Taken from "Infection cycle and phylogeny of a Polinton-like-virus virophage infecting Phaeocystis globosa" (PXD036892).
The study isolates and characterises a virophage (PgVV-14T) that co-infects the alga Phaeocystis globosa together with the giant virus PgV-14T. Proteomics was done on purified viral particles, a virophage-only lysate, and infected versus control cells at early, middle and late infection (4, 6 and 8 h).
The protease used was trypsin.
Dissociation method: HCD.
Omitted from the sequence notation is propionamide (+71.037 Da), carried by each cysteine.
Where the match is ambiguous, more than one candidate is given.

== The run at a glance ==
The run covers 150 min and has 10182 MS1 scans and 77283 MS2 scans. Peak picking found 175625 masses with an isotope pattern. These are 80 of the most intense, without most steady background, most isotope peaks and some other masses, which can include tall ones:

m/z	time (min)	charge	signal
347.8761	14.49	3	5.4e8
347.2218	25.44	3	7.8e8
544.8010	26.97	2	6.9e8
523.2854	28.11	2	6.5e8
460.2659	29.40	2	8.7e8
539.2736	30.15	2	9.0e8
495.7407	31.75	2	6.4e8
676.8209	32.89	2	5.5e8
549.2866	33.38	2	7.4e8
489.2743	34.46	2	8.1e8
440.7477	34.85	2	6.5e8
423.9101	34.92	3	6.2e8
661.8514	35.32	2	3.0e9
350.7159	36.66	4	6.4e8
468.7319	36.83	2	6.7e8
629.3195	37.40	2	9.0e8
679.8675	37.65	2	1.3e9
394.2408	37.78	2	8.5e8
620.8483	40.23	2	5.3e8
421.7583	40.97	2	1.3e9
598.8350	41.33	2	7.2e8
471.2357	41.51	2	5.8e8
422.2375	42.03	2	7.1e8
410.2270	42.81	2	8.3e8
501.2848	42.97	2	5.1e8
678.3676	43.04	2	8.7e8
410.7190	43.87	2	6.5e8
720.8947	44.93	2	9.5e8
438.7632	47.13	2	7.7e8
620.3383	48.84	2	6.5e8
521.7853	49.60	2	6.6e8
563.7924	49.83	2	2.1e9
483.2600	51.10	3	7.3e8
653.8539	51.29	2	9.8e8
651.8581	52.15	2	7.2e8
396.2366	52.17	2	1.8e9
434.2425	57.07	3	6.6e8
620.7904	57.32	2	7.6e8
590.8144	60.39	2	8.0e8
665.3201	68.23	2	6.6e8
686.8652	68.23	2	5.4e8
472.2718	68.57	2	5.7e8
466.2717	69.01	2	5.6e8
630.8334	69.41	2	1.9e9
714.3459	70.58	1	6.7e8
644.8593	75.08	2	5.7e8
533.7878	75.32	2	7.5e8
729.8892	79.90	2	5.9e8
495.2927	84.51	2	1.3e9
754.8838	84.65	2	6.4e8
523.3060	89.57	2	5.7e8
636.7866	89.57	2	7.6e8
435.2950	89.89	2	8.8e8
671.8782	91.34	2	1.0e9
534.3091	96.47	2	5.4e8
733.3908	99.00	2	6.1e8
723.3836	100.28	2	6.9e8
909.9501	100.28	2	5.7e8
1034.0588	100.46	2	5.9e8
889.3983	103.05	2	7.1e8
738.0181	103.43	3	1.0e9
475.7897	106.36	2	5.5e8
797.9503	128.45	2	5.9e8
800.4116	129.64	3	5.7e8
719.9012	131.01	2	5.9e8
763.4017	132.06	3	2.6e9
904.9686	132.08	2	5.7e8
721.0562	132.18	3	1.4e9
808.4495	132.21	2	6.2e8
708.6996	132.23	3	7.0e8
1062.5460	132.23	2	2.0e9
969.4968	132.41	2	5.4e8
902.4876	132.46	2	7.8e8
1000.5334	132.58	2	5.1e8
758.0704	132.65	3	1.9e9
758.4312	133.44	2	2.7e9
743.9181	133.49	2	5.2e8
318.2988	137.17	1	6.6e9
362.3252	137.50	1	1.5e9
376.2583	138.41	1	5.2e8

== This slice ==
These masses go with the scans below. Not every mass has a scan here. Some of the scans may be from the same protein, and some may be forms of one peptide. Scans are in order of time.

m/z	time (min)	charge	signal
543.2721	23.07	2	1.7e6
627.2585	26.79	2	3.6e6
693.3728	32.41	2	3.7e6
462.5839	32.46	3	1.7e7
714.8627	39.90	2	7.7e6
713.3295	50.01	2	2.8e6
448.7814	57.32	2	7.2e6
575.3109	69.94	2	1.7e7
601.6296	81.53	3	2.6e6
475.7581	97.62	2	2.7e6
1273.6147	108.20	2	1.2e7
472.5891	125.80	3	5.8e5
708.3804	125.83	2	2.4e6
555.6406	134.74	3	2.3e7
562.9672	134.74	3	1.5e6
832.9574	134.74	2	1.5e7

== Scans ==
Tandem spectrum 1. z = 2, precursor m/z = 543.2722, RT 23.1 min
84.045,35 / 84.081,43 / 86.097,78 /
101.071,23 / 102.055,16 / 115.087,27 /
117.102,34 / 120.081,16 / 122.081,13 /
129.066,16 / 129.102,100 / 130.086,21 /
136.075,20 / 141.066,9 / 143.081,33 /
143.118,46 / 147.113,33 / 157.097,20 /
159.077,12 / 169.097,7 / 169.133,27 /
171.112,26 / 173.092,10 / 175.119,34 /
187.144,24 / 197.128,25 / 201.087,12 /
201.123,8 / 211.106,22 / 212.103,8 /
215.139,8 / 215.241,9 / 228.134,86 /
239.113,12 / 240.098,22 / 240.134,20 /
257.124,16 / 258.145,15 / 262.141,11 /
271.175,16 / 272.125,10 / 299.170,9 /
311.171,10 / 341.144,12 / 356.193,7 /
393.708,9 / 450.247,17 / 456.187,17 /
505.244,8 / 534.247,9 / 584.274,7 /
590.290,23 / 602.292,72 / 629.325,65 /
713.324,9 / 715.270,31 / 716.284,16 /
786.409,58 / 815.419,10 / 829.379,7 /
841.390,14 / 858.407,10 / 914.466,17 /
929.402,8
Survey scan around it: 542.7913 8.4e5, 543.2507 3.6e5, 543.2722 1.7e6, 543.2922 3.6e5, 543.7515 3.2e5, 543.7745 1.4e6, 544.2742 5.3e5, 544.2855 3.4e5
Ions assigned: 147.113 -> y1 +K, 262.141 -> y2 +D, 505.244 -> y4 +GW, 602.292 -> y5 +P, 858.407 -> y7 +QQ, 228.134 -> b2 +VQ, 356.193 -> b3 +Q, 129.102 -> y1-H2O, 130.086 -> y1-NH3, 713.324 -> y6-NH3, 841.390 -> y7-NH3, 211.106 -> b2-NH3, 456.187 -> internal PGWD, 84.045 -> Q-NH3 immonium, 84.081 -> K-NH3 immonium, 101.071 -> Q immonium
Assignment: VQQQPGWDK (high, 95%)

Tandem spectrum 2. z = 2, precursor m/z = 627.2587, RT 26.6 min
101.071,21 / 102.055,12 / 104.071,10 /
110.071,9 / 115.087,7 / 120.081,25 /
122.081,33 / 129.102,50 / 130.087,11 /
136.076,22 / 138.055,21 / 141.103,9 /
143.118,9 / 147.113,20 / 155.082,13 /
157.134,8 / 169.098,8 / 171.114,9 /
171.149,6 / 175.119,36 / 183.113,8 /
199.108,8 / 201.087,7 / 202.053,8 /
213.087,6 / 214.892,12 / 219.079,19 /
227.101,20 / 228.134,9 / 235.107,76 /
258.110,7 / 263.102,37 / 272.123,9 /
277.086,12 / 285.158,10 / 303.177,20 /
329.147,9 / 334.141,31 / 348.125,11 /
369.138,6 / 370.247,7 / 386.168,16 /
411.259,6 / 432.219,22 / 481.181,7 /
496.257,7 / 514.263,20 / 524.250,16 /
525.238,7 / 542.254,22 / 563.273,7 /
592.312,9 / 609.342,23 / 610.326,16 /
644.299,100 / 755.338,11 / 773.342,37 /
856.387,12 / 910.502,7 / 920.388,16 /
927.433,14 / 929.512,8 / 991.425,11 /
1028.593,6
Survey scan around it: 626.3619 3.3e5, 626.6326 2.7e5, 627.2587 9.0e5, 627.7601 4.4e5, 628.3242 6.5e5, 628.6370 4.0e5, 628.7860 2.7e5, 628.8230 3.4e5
Ions assigned: 175.119 -> y1 +R, 303.177 -> y2 +Q, 432.219 -> y3 +E, 644.299 -> y5 +PD, 773.342 -> y6 +E, 263.102 -> b2 +DF, 334.141 -> b3 +A, 755.338 -> y6-H2O, 235.107 -> a2, 199.108 -> internal EP-CO, 213.087 -> internal PD, 219.079 -> internal AM(ox), 227.101 -> internal EP, 258.110 -> internal EQ, 277.086 -> internal M(ox)E, 101.071 -> Q immonium, 102.055 -> E immonium, 120.081 -> F immonium
Assignment: DFAM(ox)EPDEQR (very high, 99%)

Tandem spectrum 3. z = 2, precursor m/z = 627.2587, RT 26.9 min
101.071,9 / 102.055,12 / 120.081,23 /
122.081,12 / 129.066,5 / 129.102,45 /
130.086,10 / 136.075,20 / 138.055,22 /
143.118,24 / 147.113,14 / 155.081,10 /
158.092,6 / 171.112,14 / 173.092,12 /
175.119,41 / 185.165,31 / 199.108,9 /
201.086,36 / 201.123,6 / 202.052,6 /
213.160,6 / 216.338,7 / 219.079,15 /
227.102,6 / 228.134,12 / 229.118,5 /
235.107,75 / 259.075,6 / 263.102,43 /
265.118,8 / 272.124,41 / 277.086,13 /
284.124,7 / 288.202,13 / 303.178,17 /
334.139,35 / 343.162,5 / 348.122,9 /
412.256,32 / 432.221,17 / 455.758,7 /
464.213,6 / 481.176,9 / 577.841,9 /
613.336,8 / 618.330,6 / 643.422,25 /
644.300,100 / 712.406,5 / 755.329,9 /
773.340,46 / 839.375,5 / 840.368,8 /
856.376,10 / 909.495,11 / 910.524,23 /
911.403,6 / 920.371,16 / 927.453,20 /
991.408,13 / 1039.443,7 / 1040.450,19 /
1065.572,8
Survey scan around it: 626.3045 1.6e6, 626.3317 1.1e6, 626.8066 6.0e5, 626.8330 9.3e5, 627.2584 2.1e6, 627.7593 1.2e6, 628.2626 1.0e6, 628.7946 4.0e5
The same precursor as scan 2 and at about the same time. The peaks in common include that scan's b2, b3, y1, y2, y3, y5 and y6.
Ions assigned: 175.119 -> y1 +R, 303.178 -> y2 +Q, 432.221 -> y3 +E, 644.300 -> y5 +PD, 773.340 -> y6 +E, 920.371 -> y7 +M(ox), 991.408 -> y8 +A, 263.102 -> b2 +DF, 334.139 -> b3 +A, 481.176 -> b4 +M(ox), 158.092 -> y1-NH3, 755.329 -> y6-H2O, 856.376 -> y7-CH4SO, 235.107 -> a2, 199.108 -> internal EP-CO, 219.079 -> internal AM(ox), 227.102 -> internal EP, 259.075 -> internal M(ox)E-H2O, 277.086 -> internal M(ox)E, 348.122 -> internal AM(ox)E, 101.071 -> Q immonium, 102.055 -> E immonium, 120.081 -> F immonium
Assignment: DFAM(ox)EPDEQR (very high, 99%)

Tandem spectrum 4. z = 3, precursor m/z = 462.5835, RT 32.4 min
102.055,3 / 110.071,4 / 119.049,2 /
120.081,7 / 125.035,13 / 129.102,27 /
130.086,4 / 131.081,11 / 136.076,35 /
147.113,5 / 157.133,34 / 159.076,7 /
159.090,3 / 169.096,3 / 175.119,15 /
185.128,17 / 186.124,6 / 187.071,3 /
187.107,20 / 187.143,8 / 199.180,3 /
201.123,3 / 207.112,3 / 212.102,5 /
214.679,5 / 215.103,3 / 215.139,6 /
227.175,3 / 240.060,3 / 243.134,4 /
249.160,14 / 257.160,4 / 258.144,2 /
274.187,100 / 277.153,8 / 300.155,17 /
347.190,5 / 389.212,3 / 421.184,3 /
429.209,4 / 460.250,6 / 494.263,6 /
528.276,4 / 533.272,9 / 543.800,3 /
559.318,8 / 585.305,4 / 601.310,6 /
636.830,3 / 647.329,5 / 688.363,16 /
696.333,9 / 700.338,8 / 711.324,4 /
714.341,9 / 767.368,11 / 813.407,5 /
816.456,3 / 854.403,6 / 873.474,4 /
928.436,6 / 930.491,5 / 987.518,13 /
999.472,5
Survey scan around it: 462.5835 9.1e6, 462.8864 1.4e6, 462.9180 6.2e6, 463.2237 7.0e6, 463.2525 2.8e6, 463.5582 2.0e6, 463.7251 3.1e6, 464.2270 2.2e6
Ions assigned: 175.119 -> y1 +R, 274.187 -> y2 +V, 389.212 -> y3 +D, 460.250 -> y4 +A, 559.318 -> y5 +V, 688.363 -> y6 +E, 816.456 -> y7 +K, 873.474 -> y8 +G, 930.491 -> y9 +G, 987.518 -> y10 +G, 494.263 -> y10²⁺, 543.800 -> y11²⁺ +V, 601.310 -> y12²⁺ +D, 636.830 -> y13²⁺ +A, 185.128 -> b2 +LA, 300.155 -> b3 +D, 257.160 -> y2-NH3, 157.133 -> a2, 159.076 -> internal AD-CO, 186.124 -> internal GK, 187.071 -> internal AD, 187.107 -> internal DV-CO, 215.103 -> internal DV, 258.144 -> internal KE, 102.055 -> E immonium
Assignment: LADVGGGKEVADVR (very high, 99%)

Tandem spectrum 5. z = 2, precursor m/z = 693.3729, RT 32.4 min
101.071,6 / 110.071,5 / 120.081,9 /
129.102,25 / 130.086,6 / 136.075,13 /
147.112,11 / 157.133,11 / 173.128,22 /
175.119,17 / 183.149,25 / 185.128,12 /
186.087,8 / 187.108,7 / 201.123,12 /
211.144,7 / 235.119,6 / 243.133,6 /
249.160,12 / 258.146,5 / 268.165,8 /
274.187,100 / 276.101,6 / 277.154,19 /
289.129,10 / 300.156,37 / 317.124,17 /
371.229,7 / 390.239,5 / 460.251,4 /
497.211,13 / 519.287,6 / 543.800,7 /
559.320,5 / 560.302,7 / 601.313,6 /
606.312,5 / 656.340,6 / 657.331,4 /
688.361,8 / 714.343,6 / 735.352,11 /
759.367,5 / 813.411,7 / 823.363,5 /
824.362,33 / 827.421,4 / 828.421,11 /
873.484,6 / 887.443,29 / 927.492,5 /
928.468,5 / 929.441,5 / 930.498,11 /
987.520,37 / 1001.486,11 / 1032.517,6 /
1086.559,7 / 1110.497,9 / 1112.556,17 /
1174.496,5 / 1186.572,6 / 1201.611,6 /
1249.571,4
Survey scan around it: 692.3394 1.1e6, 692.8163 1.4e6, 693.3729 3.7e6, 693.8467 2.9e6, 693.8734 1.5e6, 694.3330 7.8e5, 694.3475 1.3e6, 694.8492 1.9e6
The same neutral mass as scan 4, in a different charge state and at about the same time. Shared peaks include scan 4's y4, y5, y6, y8, y9, y10, y11²⁺ and y12²⁺.
Ions assigned: 175.119 -> y1 +R, 274.187 -> y2 +V, 460.251 -> y4 +AD, 559.320 -> y5 +V, 688.361 -> y6 +E, 873.484 -> y8 +GK, 930.498 -> y9 +G, 987.520 -> y10 +G, 543.800 -> y11²⁺ +V, 1201.611 -> y12 +D, 601.313 -> y12²⁺, 185.128 -> b2 +LA, 300.156 -> b3 +D, 827.421 -> b9, 1112.556 -> b12 +VAD, 606.312 -> b13²⁺ +V, 157.133 -> a2
Assignment: LADVGGGKEVADVR (very high, 99%)

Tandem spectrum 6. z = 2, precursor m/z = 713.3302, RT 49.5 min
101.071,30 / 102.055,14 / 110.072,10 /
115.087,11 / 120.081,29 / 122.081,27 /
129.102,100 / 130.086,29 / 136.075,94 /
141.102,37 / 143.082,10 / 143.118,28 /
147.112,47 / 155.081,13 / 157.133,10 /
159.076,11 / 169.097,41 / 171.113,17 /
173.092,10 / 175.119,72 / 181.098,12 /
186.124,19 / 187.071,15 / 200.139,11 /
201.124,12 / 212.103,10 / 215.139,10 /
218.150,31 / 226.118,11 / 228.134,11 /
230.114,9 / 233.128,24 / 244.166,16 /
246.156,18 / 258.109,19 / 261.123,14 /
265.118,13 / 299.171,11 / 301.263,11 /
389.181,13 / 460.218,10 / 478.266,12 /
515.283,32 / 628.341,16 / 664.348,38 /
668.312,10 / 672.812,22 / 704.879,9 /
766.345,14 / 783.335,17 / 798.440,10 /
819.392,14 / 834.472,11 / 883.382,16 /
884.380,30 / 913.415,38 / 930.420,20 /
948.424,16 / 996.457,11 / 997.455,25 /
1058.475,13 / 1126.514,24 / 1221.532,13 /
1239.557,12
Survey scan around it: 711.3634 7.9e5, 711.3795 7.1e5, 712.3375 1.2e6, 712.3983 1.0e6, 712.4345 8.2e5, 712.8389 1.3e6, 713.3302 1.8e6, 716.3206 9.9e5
Ions assigned: -
Assignment: unidentified

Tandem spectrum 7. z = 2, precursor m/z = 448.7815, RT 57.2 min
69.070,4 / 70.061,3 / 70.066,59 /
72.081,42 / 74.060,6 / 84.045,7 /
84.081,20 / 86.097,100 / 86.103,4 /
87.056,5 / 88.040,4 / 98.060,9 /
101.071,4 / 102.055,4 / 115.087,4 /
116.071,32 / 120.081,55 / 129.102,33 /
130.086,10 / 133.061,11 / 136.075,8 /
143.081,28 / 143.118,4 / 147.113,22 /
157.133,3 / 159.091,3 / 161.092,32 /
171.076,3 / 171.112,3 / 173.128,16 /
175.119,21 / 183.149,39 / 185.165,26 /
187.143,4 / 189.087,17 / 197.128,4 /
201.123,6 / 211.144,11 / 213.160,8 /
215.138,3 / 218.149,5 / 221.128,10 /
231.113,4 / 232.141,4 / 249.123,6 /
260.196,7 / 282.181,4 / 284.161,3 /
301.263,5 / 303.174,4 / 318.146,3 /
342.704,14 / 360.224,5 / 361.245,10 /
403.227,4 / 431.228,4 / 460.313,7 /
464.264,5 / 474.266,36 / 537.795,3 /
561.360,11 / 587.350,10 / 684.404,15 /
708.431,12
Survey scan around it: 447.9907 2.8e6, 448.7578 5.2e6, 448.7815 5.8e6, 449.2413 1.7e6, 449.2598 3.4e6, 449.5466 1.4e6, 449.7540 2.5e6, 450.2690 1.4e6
Ions assigned: 175.119 -> y1 +R, 403.227 -> y3 +ID, 474.266 -> y4 +A, 587.350 -> y5 +I, 684.404 -> y6 +P, 342.704 -> y6²⁺, 213.160 -> b2 +IV, 185.165 -> a2, 282.181 -> internal PIA, 70.066 -> P immonium, 72.081 -> V immonium, 86.097 -> L/I immonium, 88.040 -> D immonium
Assignment: IVPIAIDR (very high, 98%)
Further peaks fit a co-eluting peptide: STFTVTLK (2+, m/z 448.76): 147.113 -> y1, 189.087 -> b2, 260.196 -> y2, 361.245 -> y3, 460.313 -> y4, 561.360 -> y5, 708.431 -> y6

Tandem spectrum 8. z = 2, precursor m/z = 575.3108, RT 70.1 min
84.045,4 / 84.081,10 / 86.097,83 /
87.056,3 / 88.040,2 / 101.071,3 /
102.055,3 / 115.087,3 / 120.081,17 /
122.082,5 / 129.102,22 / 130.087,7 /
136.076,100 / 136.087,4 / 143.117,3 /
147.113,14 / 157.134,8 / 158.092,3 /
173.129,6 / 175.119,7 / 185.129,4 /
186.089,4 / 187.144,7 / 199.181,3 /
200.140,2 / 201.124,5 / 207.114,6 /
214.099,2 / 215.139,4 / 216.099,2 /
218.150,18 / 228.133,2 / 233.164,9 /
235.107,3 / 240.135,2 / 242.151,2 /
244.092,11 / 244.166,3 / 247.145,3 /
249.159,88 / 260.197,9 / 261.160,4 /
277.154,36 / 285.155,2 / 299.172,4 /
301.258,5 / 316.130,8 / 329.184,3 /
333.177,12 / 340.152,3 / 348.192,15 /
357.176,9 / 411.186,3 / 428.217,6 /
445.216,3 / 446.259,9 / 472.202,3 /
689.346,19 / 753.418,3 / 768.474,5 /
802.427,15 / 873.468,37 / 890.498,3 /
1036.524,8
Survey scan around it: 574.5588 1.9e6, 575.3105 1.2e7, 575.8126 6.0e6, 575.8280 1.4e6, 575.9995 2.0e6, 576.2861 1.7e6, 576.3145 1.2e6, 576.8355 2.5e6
Ions assigned: 147.113 -> y1 +K, 218.150 -> y2 +A, 333.177 -> y3 +D, 446.259 -> y4 +I, 689.346 -> y6 +NE, 802.427 -> y7 +L, 873.468 -> y8 +A, 1036.524 -> y9 +Y, 277.154 -> b2 +LY, 348.192 -> b3 +A, 129.102 -> y1-H2O, 130.087 -> y1-NH3, 200.140 -> y2-H2O, 201.124 -> y2-NH3, 249.159 -> a2, 157.134 -> internal AL-CO, 185.129 -> internal AL, 207.114 -> internal YA-CO, 216.099 -> internal NE-CO, 228.133 -> internal LN, 235.107 -> internal YA, 244.092 -> internal NE, 299.172 -> internal ALN, 357.176 -> internal LNE, 428.217 -> internal ALNE, 472.202 -> internal NEID, 84.045 -> E-H2O immonium, 84.081 -> K-NH3 immonium, 86.097 -> L/I immonium, 87.056 -> N immonium, 88.040 -> D immonium, 102.055 -> E immonium, 136.076 -> Y immonium
Assignment: LYALNEIDAK (very high, 99%)

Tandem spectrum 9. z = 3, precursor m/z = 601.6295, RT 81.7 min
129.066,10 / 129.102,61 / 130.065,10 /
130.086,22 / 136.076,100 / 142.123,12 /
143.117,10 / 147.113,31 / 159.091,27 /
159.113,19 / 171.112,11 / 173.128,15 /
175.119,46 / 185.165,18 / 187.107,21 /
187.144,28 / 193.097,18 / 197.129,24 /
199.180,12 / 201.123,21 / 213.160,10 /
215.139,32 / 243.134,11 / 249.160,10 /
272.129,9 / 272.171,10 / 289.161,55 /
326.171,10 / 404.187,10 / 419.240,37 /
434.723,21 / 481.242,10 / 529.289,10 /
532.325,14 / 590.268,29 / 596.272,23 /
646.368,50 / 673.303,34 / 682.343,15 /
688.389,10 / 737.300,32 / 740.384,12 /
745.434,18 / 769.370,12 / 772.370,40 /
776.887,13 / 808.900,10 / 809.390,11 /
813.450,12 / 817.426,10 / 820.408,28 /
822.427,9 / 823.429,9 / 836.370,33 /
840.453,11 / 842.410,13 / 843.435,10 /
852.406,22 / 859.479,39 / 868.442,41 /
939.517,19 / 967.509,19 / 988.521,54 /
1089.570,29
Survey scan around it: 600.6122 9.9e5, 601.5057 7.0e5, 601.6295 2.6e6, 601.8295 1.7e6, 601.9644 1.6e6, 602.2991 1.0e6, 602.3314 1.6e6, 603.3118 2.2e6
Ions assigned: 175.119 -> y1 +R, 289.161 -> y2 +N, 404.187 -> y3 +D, 590.268 -> y4 +W, 737.300 -> y5 +M(ox), 836.370 -> y6 +V, 852.406 -> y13²⁺, 187.107 -> b2 +VS, 529.289 -> b4 +WR, 740.384 -> b6 +PN, 868.442 -> b7 +Q, 434.723 -> b7²⁺, 967.509 -> b8 +V, 673.303 -> y5-CH4SO, 772.370 -> y6-CH4SO, 820.408 -> y13-CH4SO²⁺, 159.113 -> a2, 939.517 -> a8, 159.091 -> W immonium
Assignment: VSWRPNQVVM(ox)WDNR (very high, 99%)

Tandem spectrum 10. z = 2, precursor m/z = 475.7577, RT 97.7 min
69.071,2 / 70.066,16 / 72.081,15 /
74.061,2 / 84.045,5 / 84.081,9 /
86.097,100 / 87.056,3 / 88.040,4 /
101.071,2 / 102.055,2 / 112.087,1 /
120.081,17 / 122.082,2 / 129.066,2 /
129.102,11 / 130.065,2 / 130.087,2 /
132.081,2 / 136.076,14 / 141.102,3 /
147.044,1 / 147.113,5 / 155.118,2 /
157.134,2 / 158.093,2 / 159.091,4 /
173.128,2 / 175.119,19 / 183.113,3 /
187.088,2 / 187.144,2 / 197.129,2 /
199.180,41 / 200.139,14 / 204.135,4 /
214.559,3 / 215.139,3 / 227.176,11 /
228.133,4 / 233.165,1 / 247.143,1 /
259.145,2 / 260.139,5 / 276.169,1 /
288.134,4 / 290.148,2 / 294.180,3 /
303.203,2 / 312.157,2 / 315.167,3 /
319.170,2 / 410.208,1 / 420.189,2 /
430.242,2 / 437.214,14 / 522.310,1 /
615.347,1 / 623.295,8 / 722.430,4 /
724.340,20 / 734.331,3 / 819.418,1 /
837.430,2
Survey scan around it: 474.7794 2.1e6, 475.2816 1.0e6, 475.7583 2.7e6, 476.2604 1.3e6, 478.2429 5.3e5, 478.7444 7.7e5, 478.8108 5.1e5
Ions assigned: 175.119 -> y1 +R, 290.148 -> y2 +D, 437.214 -> y3 +F, 623.295 -> y4 +W, 724.340 -> y5 +T, 837.430 -> y6 +L, 227.176 -> b2 +LL, 158.093 -> y1-NH3, 420.189 -> y3-NH3, 819.418 -> y6-H2O, 410.208 -> y6-H2O²⁺, 199.180 -> a2, 187.144 -> internal LT-CO, 197.129 -> internal LT-H2O, 215.139 -> internal LT, 260.139 -> internal TW-CO, 288.134 -> internal TW, 74.061 -> T immonium, 86.097 -> L/I immonium, 88.040 -> D immonium, 112.087 -> R-NH3 immonium, 120.081 -> F immonium, 159.091 -> W immonium
Assignment: LLTWFDR (very high, 99%)

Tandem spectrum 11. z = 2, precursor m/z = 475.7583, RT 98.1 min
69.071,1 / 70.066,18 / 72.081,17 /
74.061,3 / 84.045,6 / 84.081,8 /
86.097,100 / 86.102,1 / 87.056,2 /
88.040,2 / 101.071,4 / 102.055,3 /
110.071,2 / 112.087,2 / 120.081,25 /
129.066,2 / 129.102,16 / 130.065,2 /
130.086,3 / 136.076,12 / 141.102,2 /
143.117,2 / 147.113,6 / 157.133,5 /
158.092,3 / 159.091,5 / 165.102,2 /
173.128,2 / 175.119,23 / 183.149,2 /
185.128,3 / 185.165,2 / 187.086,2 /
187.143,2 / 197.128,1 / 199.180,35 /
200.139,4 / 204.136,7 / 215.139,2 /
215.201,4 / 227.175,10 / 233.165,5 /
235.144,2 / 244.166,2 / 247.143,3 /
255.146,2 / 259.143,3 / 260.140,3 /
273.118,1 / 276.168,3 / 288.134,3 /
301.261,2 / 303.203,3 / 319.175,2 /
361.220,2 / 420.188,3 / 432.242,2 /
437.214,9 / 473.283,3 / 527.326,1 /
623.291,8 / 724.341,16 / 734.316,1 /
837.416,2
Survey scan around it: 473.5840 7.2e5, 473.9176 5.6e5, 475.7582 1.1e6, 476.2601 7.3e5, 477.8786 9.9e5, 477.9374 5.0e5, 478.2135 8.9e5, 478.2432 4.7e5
Same precursor as scan 10 and at about the same time. The peaks in common include that scan's b2, y1, y3, y4, y5 and y6.
Ions assigned: 175.119 -> y1 +R, 437.214 -> y3 +FD, 623.291 -> y4 +W, 724.341 -> y5 +T, 837.416 -> y6 +L, 227.175 -> b2 +LL, 158.092 -> y1-NH3, 273.118 -> y2-NH3, 420.188 -> y3-NH3, 199.180 -> a2, 187.143 -> internal LT-CO, 197.128 -> internal LT-H2O, 215.139 -> internal LT, 260.140 -> internal TW-CO, 288.134 -> internal TW, 74.061 -> T immonium, 86.097 -> L/I immonium, 88.040 -> D immonium, 112.087 -> R-NH3 immonium, 120.081 -> F immonium, 159.091 -> W immonium
Assignment: LLTWFDR (very high, 98%)

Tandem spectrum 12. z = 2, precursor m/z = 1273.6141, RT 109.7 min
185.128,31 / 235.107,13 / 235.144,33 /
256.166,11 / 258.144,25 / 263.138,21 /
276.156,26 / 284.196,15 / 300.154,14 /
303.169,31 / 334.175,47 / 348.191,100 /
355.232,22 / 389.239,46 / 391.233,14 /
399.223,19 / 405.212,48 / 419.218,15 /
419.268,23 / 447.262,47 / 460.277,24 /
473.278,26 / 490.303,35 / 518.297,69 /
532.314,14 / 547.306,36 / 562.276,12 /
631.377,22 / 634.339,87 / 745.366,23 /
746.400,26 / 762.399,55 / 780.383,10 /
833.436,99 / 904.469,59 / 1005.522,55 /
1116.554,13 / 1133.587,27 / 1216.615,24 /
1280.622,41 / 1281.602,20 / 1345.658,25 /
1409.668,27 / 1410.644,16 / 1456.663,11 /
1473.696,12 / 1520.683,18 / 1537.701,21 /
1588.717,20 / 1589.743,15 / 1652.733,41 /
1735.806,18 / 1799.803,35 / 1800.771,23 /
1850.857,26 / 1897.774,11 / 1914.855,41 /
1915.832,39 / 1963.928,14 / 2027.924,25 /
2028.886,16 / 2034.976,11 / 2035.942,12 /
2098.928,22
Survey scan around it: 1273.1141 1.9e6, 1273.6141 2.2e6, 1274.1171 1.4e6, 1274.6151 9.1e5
Ions assigned: -
Assignment: not identified

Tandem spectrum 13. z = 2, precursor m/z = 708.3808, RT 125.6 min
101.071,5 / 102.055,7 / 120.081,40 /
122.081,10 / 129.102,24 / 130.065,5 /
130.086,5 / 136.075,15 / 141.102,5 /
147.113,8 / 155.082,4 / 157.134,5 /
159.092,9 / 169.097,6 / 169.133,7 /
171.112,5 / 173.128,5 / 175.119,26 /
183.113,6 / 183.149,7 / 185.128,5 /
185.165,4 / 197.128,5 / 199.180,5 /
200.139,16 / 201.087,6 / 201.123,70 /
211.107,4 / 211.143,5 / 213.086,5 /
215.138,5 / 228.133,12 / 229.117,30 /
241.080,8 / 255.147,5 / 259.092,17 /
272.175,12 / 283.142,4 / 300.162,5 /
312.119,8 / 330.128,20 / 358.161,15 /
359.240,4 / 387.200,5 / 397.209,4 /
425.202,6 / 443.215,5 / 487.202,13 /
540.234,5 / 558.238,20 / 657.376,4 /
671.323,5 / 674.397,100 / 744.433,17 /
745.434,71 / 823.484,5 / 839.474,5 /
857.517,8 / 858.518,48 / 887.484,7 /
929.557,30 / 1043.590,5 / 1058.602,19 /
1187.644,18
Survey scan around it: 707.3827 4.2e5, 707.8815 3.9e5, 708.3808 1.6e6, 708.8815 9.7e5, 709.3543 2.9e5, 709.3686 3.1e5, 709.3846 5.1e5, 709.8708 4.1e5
Ions assigned: 175.119 -> y1 +R, 359.240 -> y3 +AI, 674.397 -> y6 +PAF, 745.434 -> y7 +A, 858.518 -> y8 +L, 929.557 -> y9 +A, 1058.602 -> y10 +E, 1187.644 -> y11 +E, 229.117 -> b2 +DI, 358.161 -> b3 +E, 487.202 -> b4 +E, 558.238 -> b5 +A, 671.323 -> b6 +L, 657.376 -> y6-NH3, 211.107 -> b2-H2O, 540.234 -> b5-H2O, 201.123 -> a2, 141.102 -> internal AP-CO, 157.134 -> internal AL-CO, 169.097 -> internal AP, 185.128 -> internal AL, 201.087 -> internal EA, 241.080 -> internal EE-H2O, 259.092 -> internal EE, 312.119 -> internal EEA-H2O, 330.128 -> internal EEA, 387.200 -> internal APAF, 443.215 -> internal IEEA, 102.055 -> E immonium, 120.081 -> F immonium
Assignment: DIEEALAPAFAIR (very high, 99%)

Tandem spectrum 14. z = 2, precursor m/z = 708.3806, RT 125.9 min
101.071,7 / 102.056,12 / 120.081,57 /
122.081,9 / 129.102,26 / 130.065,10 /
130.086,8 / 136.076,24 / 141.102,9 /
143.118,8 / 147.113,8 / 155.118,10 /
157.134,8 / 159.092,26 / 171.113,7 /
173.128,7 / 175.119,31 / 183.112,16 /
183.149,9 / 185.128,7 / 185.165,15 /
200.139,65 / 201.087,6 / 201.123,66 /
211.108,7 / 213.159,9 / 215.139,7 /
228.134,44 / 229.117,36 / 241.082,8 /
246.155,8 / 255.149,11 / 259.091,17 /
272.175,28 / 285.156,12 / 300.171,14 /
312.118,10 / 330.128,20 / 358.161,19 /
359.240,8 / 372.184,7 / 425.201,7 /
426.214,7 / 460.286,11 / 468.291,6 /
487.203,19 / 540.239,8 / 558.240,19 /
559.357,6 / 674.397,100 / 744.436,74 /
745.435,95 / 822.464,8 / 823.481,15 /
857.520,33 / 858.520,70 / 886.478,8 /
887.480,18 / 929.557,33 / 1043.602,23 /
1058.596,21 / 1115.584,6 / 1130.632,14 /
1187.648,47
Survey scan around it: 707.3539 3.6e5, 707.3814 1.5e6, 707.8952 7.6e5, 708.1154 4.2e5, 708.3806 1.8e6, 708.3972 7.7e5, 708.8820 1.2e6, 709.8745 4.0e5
Same precursor as scan 13 and at about the same time. Recurring here: scan 13's y1, y3, y6, y7, y8, y9, y10 and y11.
Ions assigned: 175.119 -> y1 +R, 359.240 -> y3 +AI, 674.397 -> y6 +PAF, 745.435 -> y7 +A, 858.520 -> y8 +L, 929.557 -> y9 +A, 1058.596 -> y10 +E, 1187.648 -> y11 +E, 229.117 -> b2 +DI, 358.161 -> b3 +E, 487.203 -> b4 +E, 558.240 -> b5 +A, 211.108 -> b2-H2O, 201.123 -> a2, 157.134 -> internal AL-CO, 185.128 -> internal AL, 201.087 -> internal EA, 241.082 -> internal EE-H2O, 259.091 -> internal EE, 312.118 -> internal EEA-H2O, 330.128 -> internal EEA, 102.056 -> E immonium, 120.081 -> F immonium
Assignment: DIEEALAPAFAIR (very high, 99%)

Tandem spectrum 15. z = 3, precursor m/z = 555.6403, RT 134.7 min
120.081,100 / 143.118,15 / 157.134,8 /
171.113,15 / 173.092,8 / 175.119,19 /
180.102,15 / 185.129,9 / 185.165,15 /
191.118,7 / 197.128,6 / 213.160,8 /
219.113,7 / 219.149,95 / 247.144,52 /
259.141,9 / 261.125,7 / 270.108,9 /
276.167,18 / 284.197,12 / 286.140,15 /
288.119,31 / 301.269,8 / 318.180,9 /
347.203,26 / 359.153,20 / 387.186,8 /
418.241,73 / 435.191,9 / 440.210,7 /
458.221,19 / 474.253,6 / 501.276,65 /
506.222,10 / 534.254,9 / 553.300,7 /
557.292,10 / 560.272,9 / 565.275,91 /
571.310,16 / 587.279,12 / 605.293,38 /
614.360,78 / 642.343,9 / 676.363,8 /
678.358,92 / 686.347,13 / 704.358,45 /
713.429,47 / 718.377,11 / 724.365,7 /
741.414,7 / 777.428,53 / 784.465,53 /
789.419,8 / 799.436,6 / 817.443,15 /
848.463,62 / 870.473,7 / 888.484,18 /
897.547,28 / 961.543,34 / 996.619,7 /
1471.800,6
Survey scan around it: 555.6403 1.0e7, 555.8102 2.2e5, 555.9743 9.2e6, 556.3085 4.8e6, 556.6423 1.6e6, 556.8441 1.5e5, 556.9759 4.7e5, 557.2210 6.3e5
Ions assigned: 175.119 -> y1 +R, 276.167 -> y2 +T, 347.203 -> y3 +A, 418.241 -> y4 +A, 565.275 -> y5 +M(ox), 678.358 -> y6 +I, 777.428 -> y7 +V, 848.463 -> y8 +A, 961.543 -> y9 +L, 247.144 -> b2 +VF, 318.180 -> b3 +A, 534.254 -> b5 +TD, 605.293 -> b6 +A, 704.358 -> b7 +V, 817.443 -> b8 +L, 888.484 -> b9 +A, 259.141 -> y2-NH3, 501.276 -> y5-CH4SO, 614.360 -> y6-CH4SO, 713.429 -> y7-CH4SO, 784.465 -> y8-CH4SO, 897.547 -> y9-CH4SO, 996.619 -> y10-CH4SO, 587.279 -> b6-H2O, 686.347 -> b7-H2O, 799.436 -> b8-H2O, 870.473 -> b9-H2O, 219.149 -> a2, 676.363 -> a7, 143.118 -> internal AV-CO, 157.134 -> internal LA-CO, 171.113 -> internal AV, 173.092 -> internal AT, 185.129 -> internal LA, 185.165 -> internal VL-CO, 191.118 -> internal FA-CO, 213.160 -> internal VL, 219.113 -> internal FA, 261.125 -> internal IM(ox), 270.108 -> internal ATD-H2O, 284.197 -> internal AVL, 286.140 -> internal DAV, 288.119 -> internal ATD, 359.153 -> internal ATDA, 387.186 -> internal TDAV, 120.081 -> F immonium
Assignment: VFATDAVLAVIM(ox)AATR (very high, 99%)

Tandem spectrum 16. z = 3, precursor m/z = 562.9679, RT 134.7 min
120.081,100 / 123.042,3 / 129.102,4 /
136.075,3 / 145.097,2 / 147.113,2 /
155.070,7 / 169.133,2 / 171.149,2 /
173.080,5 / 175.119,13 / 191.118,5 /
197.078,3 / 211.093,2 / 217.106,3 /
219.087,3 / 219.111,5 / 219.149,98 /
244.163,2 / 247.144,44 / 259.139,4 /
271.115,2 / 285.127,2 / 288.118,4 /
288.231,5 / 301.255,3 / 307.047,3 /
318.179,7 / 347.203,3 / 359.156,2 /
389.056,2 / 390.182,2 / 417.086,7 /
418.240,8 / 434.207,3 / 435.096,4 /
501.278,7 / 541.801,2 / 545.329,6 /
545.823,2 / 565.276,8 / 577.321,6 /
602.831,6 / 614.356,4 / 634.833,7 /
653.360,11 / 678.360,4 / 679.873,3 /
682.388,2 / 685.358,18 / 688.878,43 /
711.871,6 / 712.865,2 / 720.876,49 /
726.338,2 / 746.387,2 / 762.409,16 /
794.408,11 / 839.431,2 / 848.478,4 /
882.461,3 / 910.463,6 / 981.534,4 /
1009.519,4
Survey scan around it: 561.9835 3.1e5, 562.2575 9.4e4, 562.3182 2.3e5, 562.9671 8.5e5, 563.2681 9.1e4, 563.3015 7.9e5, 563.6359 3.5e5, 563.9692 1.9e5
Ions assigned: -
Assignment: unassigned

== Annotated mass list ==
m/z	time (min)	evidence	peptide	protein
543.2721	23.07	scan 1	VQQQPGWDK	Eukaryotic translation initiation factor 3 subunit D (A0A7S0E7X4)
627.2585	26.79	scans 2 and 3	DFAM(ox)EPDEQR	CCR4-NOT transcription complex subunit 1 domain-containing protein (A0A7S0EXF5)
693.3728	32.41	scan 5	LADVGGGKEVADVR	Eukaryotic translation initiation factor 3 subunit D (A0A7S0E7X4)
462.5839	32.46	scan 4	LADVGGGKEVADVR	Eukaryotic translation initiation factor 3 subunit D (A0A7S0E7X4)
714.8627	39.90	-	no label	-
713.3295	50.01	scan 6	no label	-
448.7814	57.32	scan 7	IVPIAIDR	CCR4-NOT transcription complex subunit 1 domain-containing protein (A0A7S0EXF5)
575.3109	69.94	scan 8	LYALNEIDAK	Eukaryotic translation initiation factor 3 subunit D (A0A7S0E7X4)
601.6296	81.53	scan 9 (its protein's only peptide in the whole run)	VSWRPNQVVM(ox)WDNR	TauD/TfdA-like domain-containing protein (A0A7S0HJQ1) (rests on one peptide)
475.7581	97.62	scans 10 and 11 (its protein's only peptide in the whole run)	LLTWFDR	DUF393 domain-containing protein (A0A7S0EAD7) (rests on one peptide)
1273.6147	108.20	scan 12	no label	-
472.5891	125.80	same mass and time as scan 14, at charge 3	DIEEALAPAFAIR	CCR4-NOT transcription complex subunit 1 domain-containing protein (A0A7S0EXF5)
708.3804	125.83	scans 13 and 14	DIEEALAPAFAIR	CCR4-NOT transcription complex subunit 1 domain-containing protein (A0A7S0EXF5)
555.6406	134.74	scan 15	VFATDAVLAVIM(ox)AATR	Eukaryotic translation initiation factor 3 subunit D (A0A7S0E7X4)
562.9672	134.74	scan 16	no label	-
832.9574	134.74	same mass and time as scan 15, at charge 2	VFATDAVLAVIM(ox)AATR	Eukaryotic translation initiation factor 3 subunit D (A0A7S0E7X4)

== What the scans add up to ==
- Scans 1, 4, 5, 8 and 15: 4 peptides of Eukaryotic translation initiation factor 3 subunit D (PANT1444_LOCUS5064, A0A7S0E7X4, Phaeocystis antarctica). These scans cover residues 97-105, 259-288 and 435-444 of its 588 residues.
- Scans 2, 3, 7, 13 and 14: 3 peptides of CCR4-NOT transcription complex subunit 1 domain-containing protein (PANT1444_LOCUS13039, A0A7S0EXF5, Phaeocystis antarctica). These scans cover residues 80-87, 115-124 and 201-213 of its 278 residues.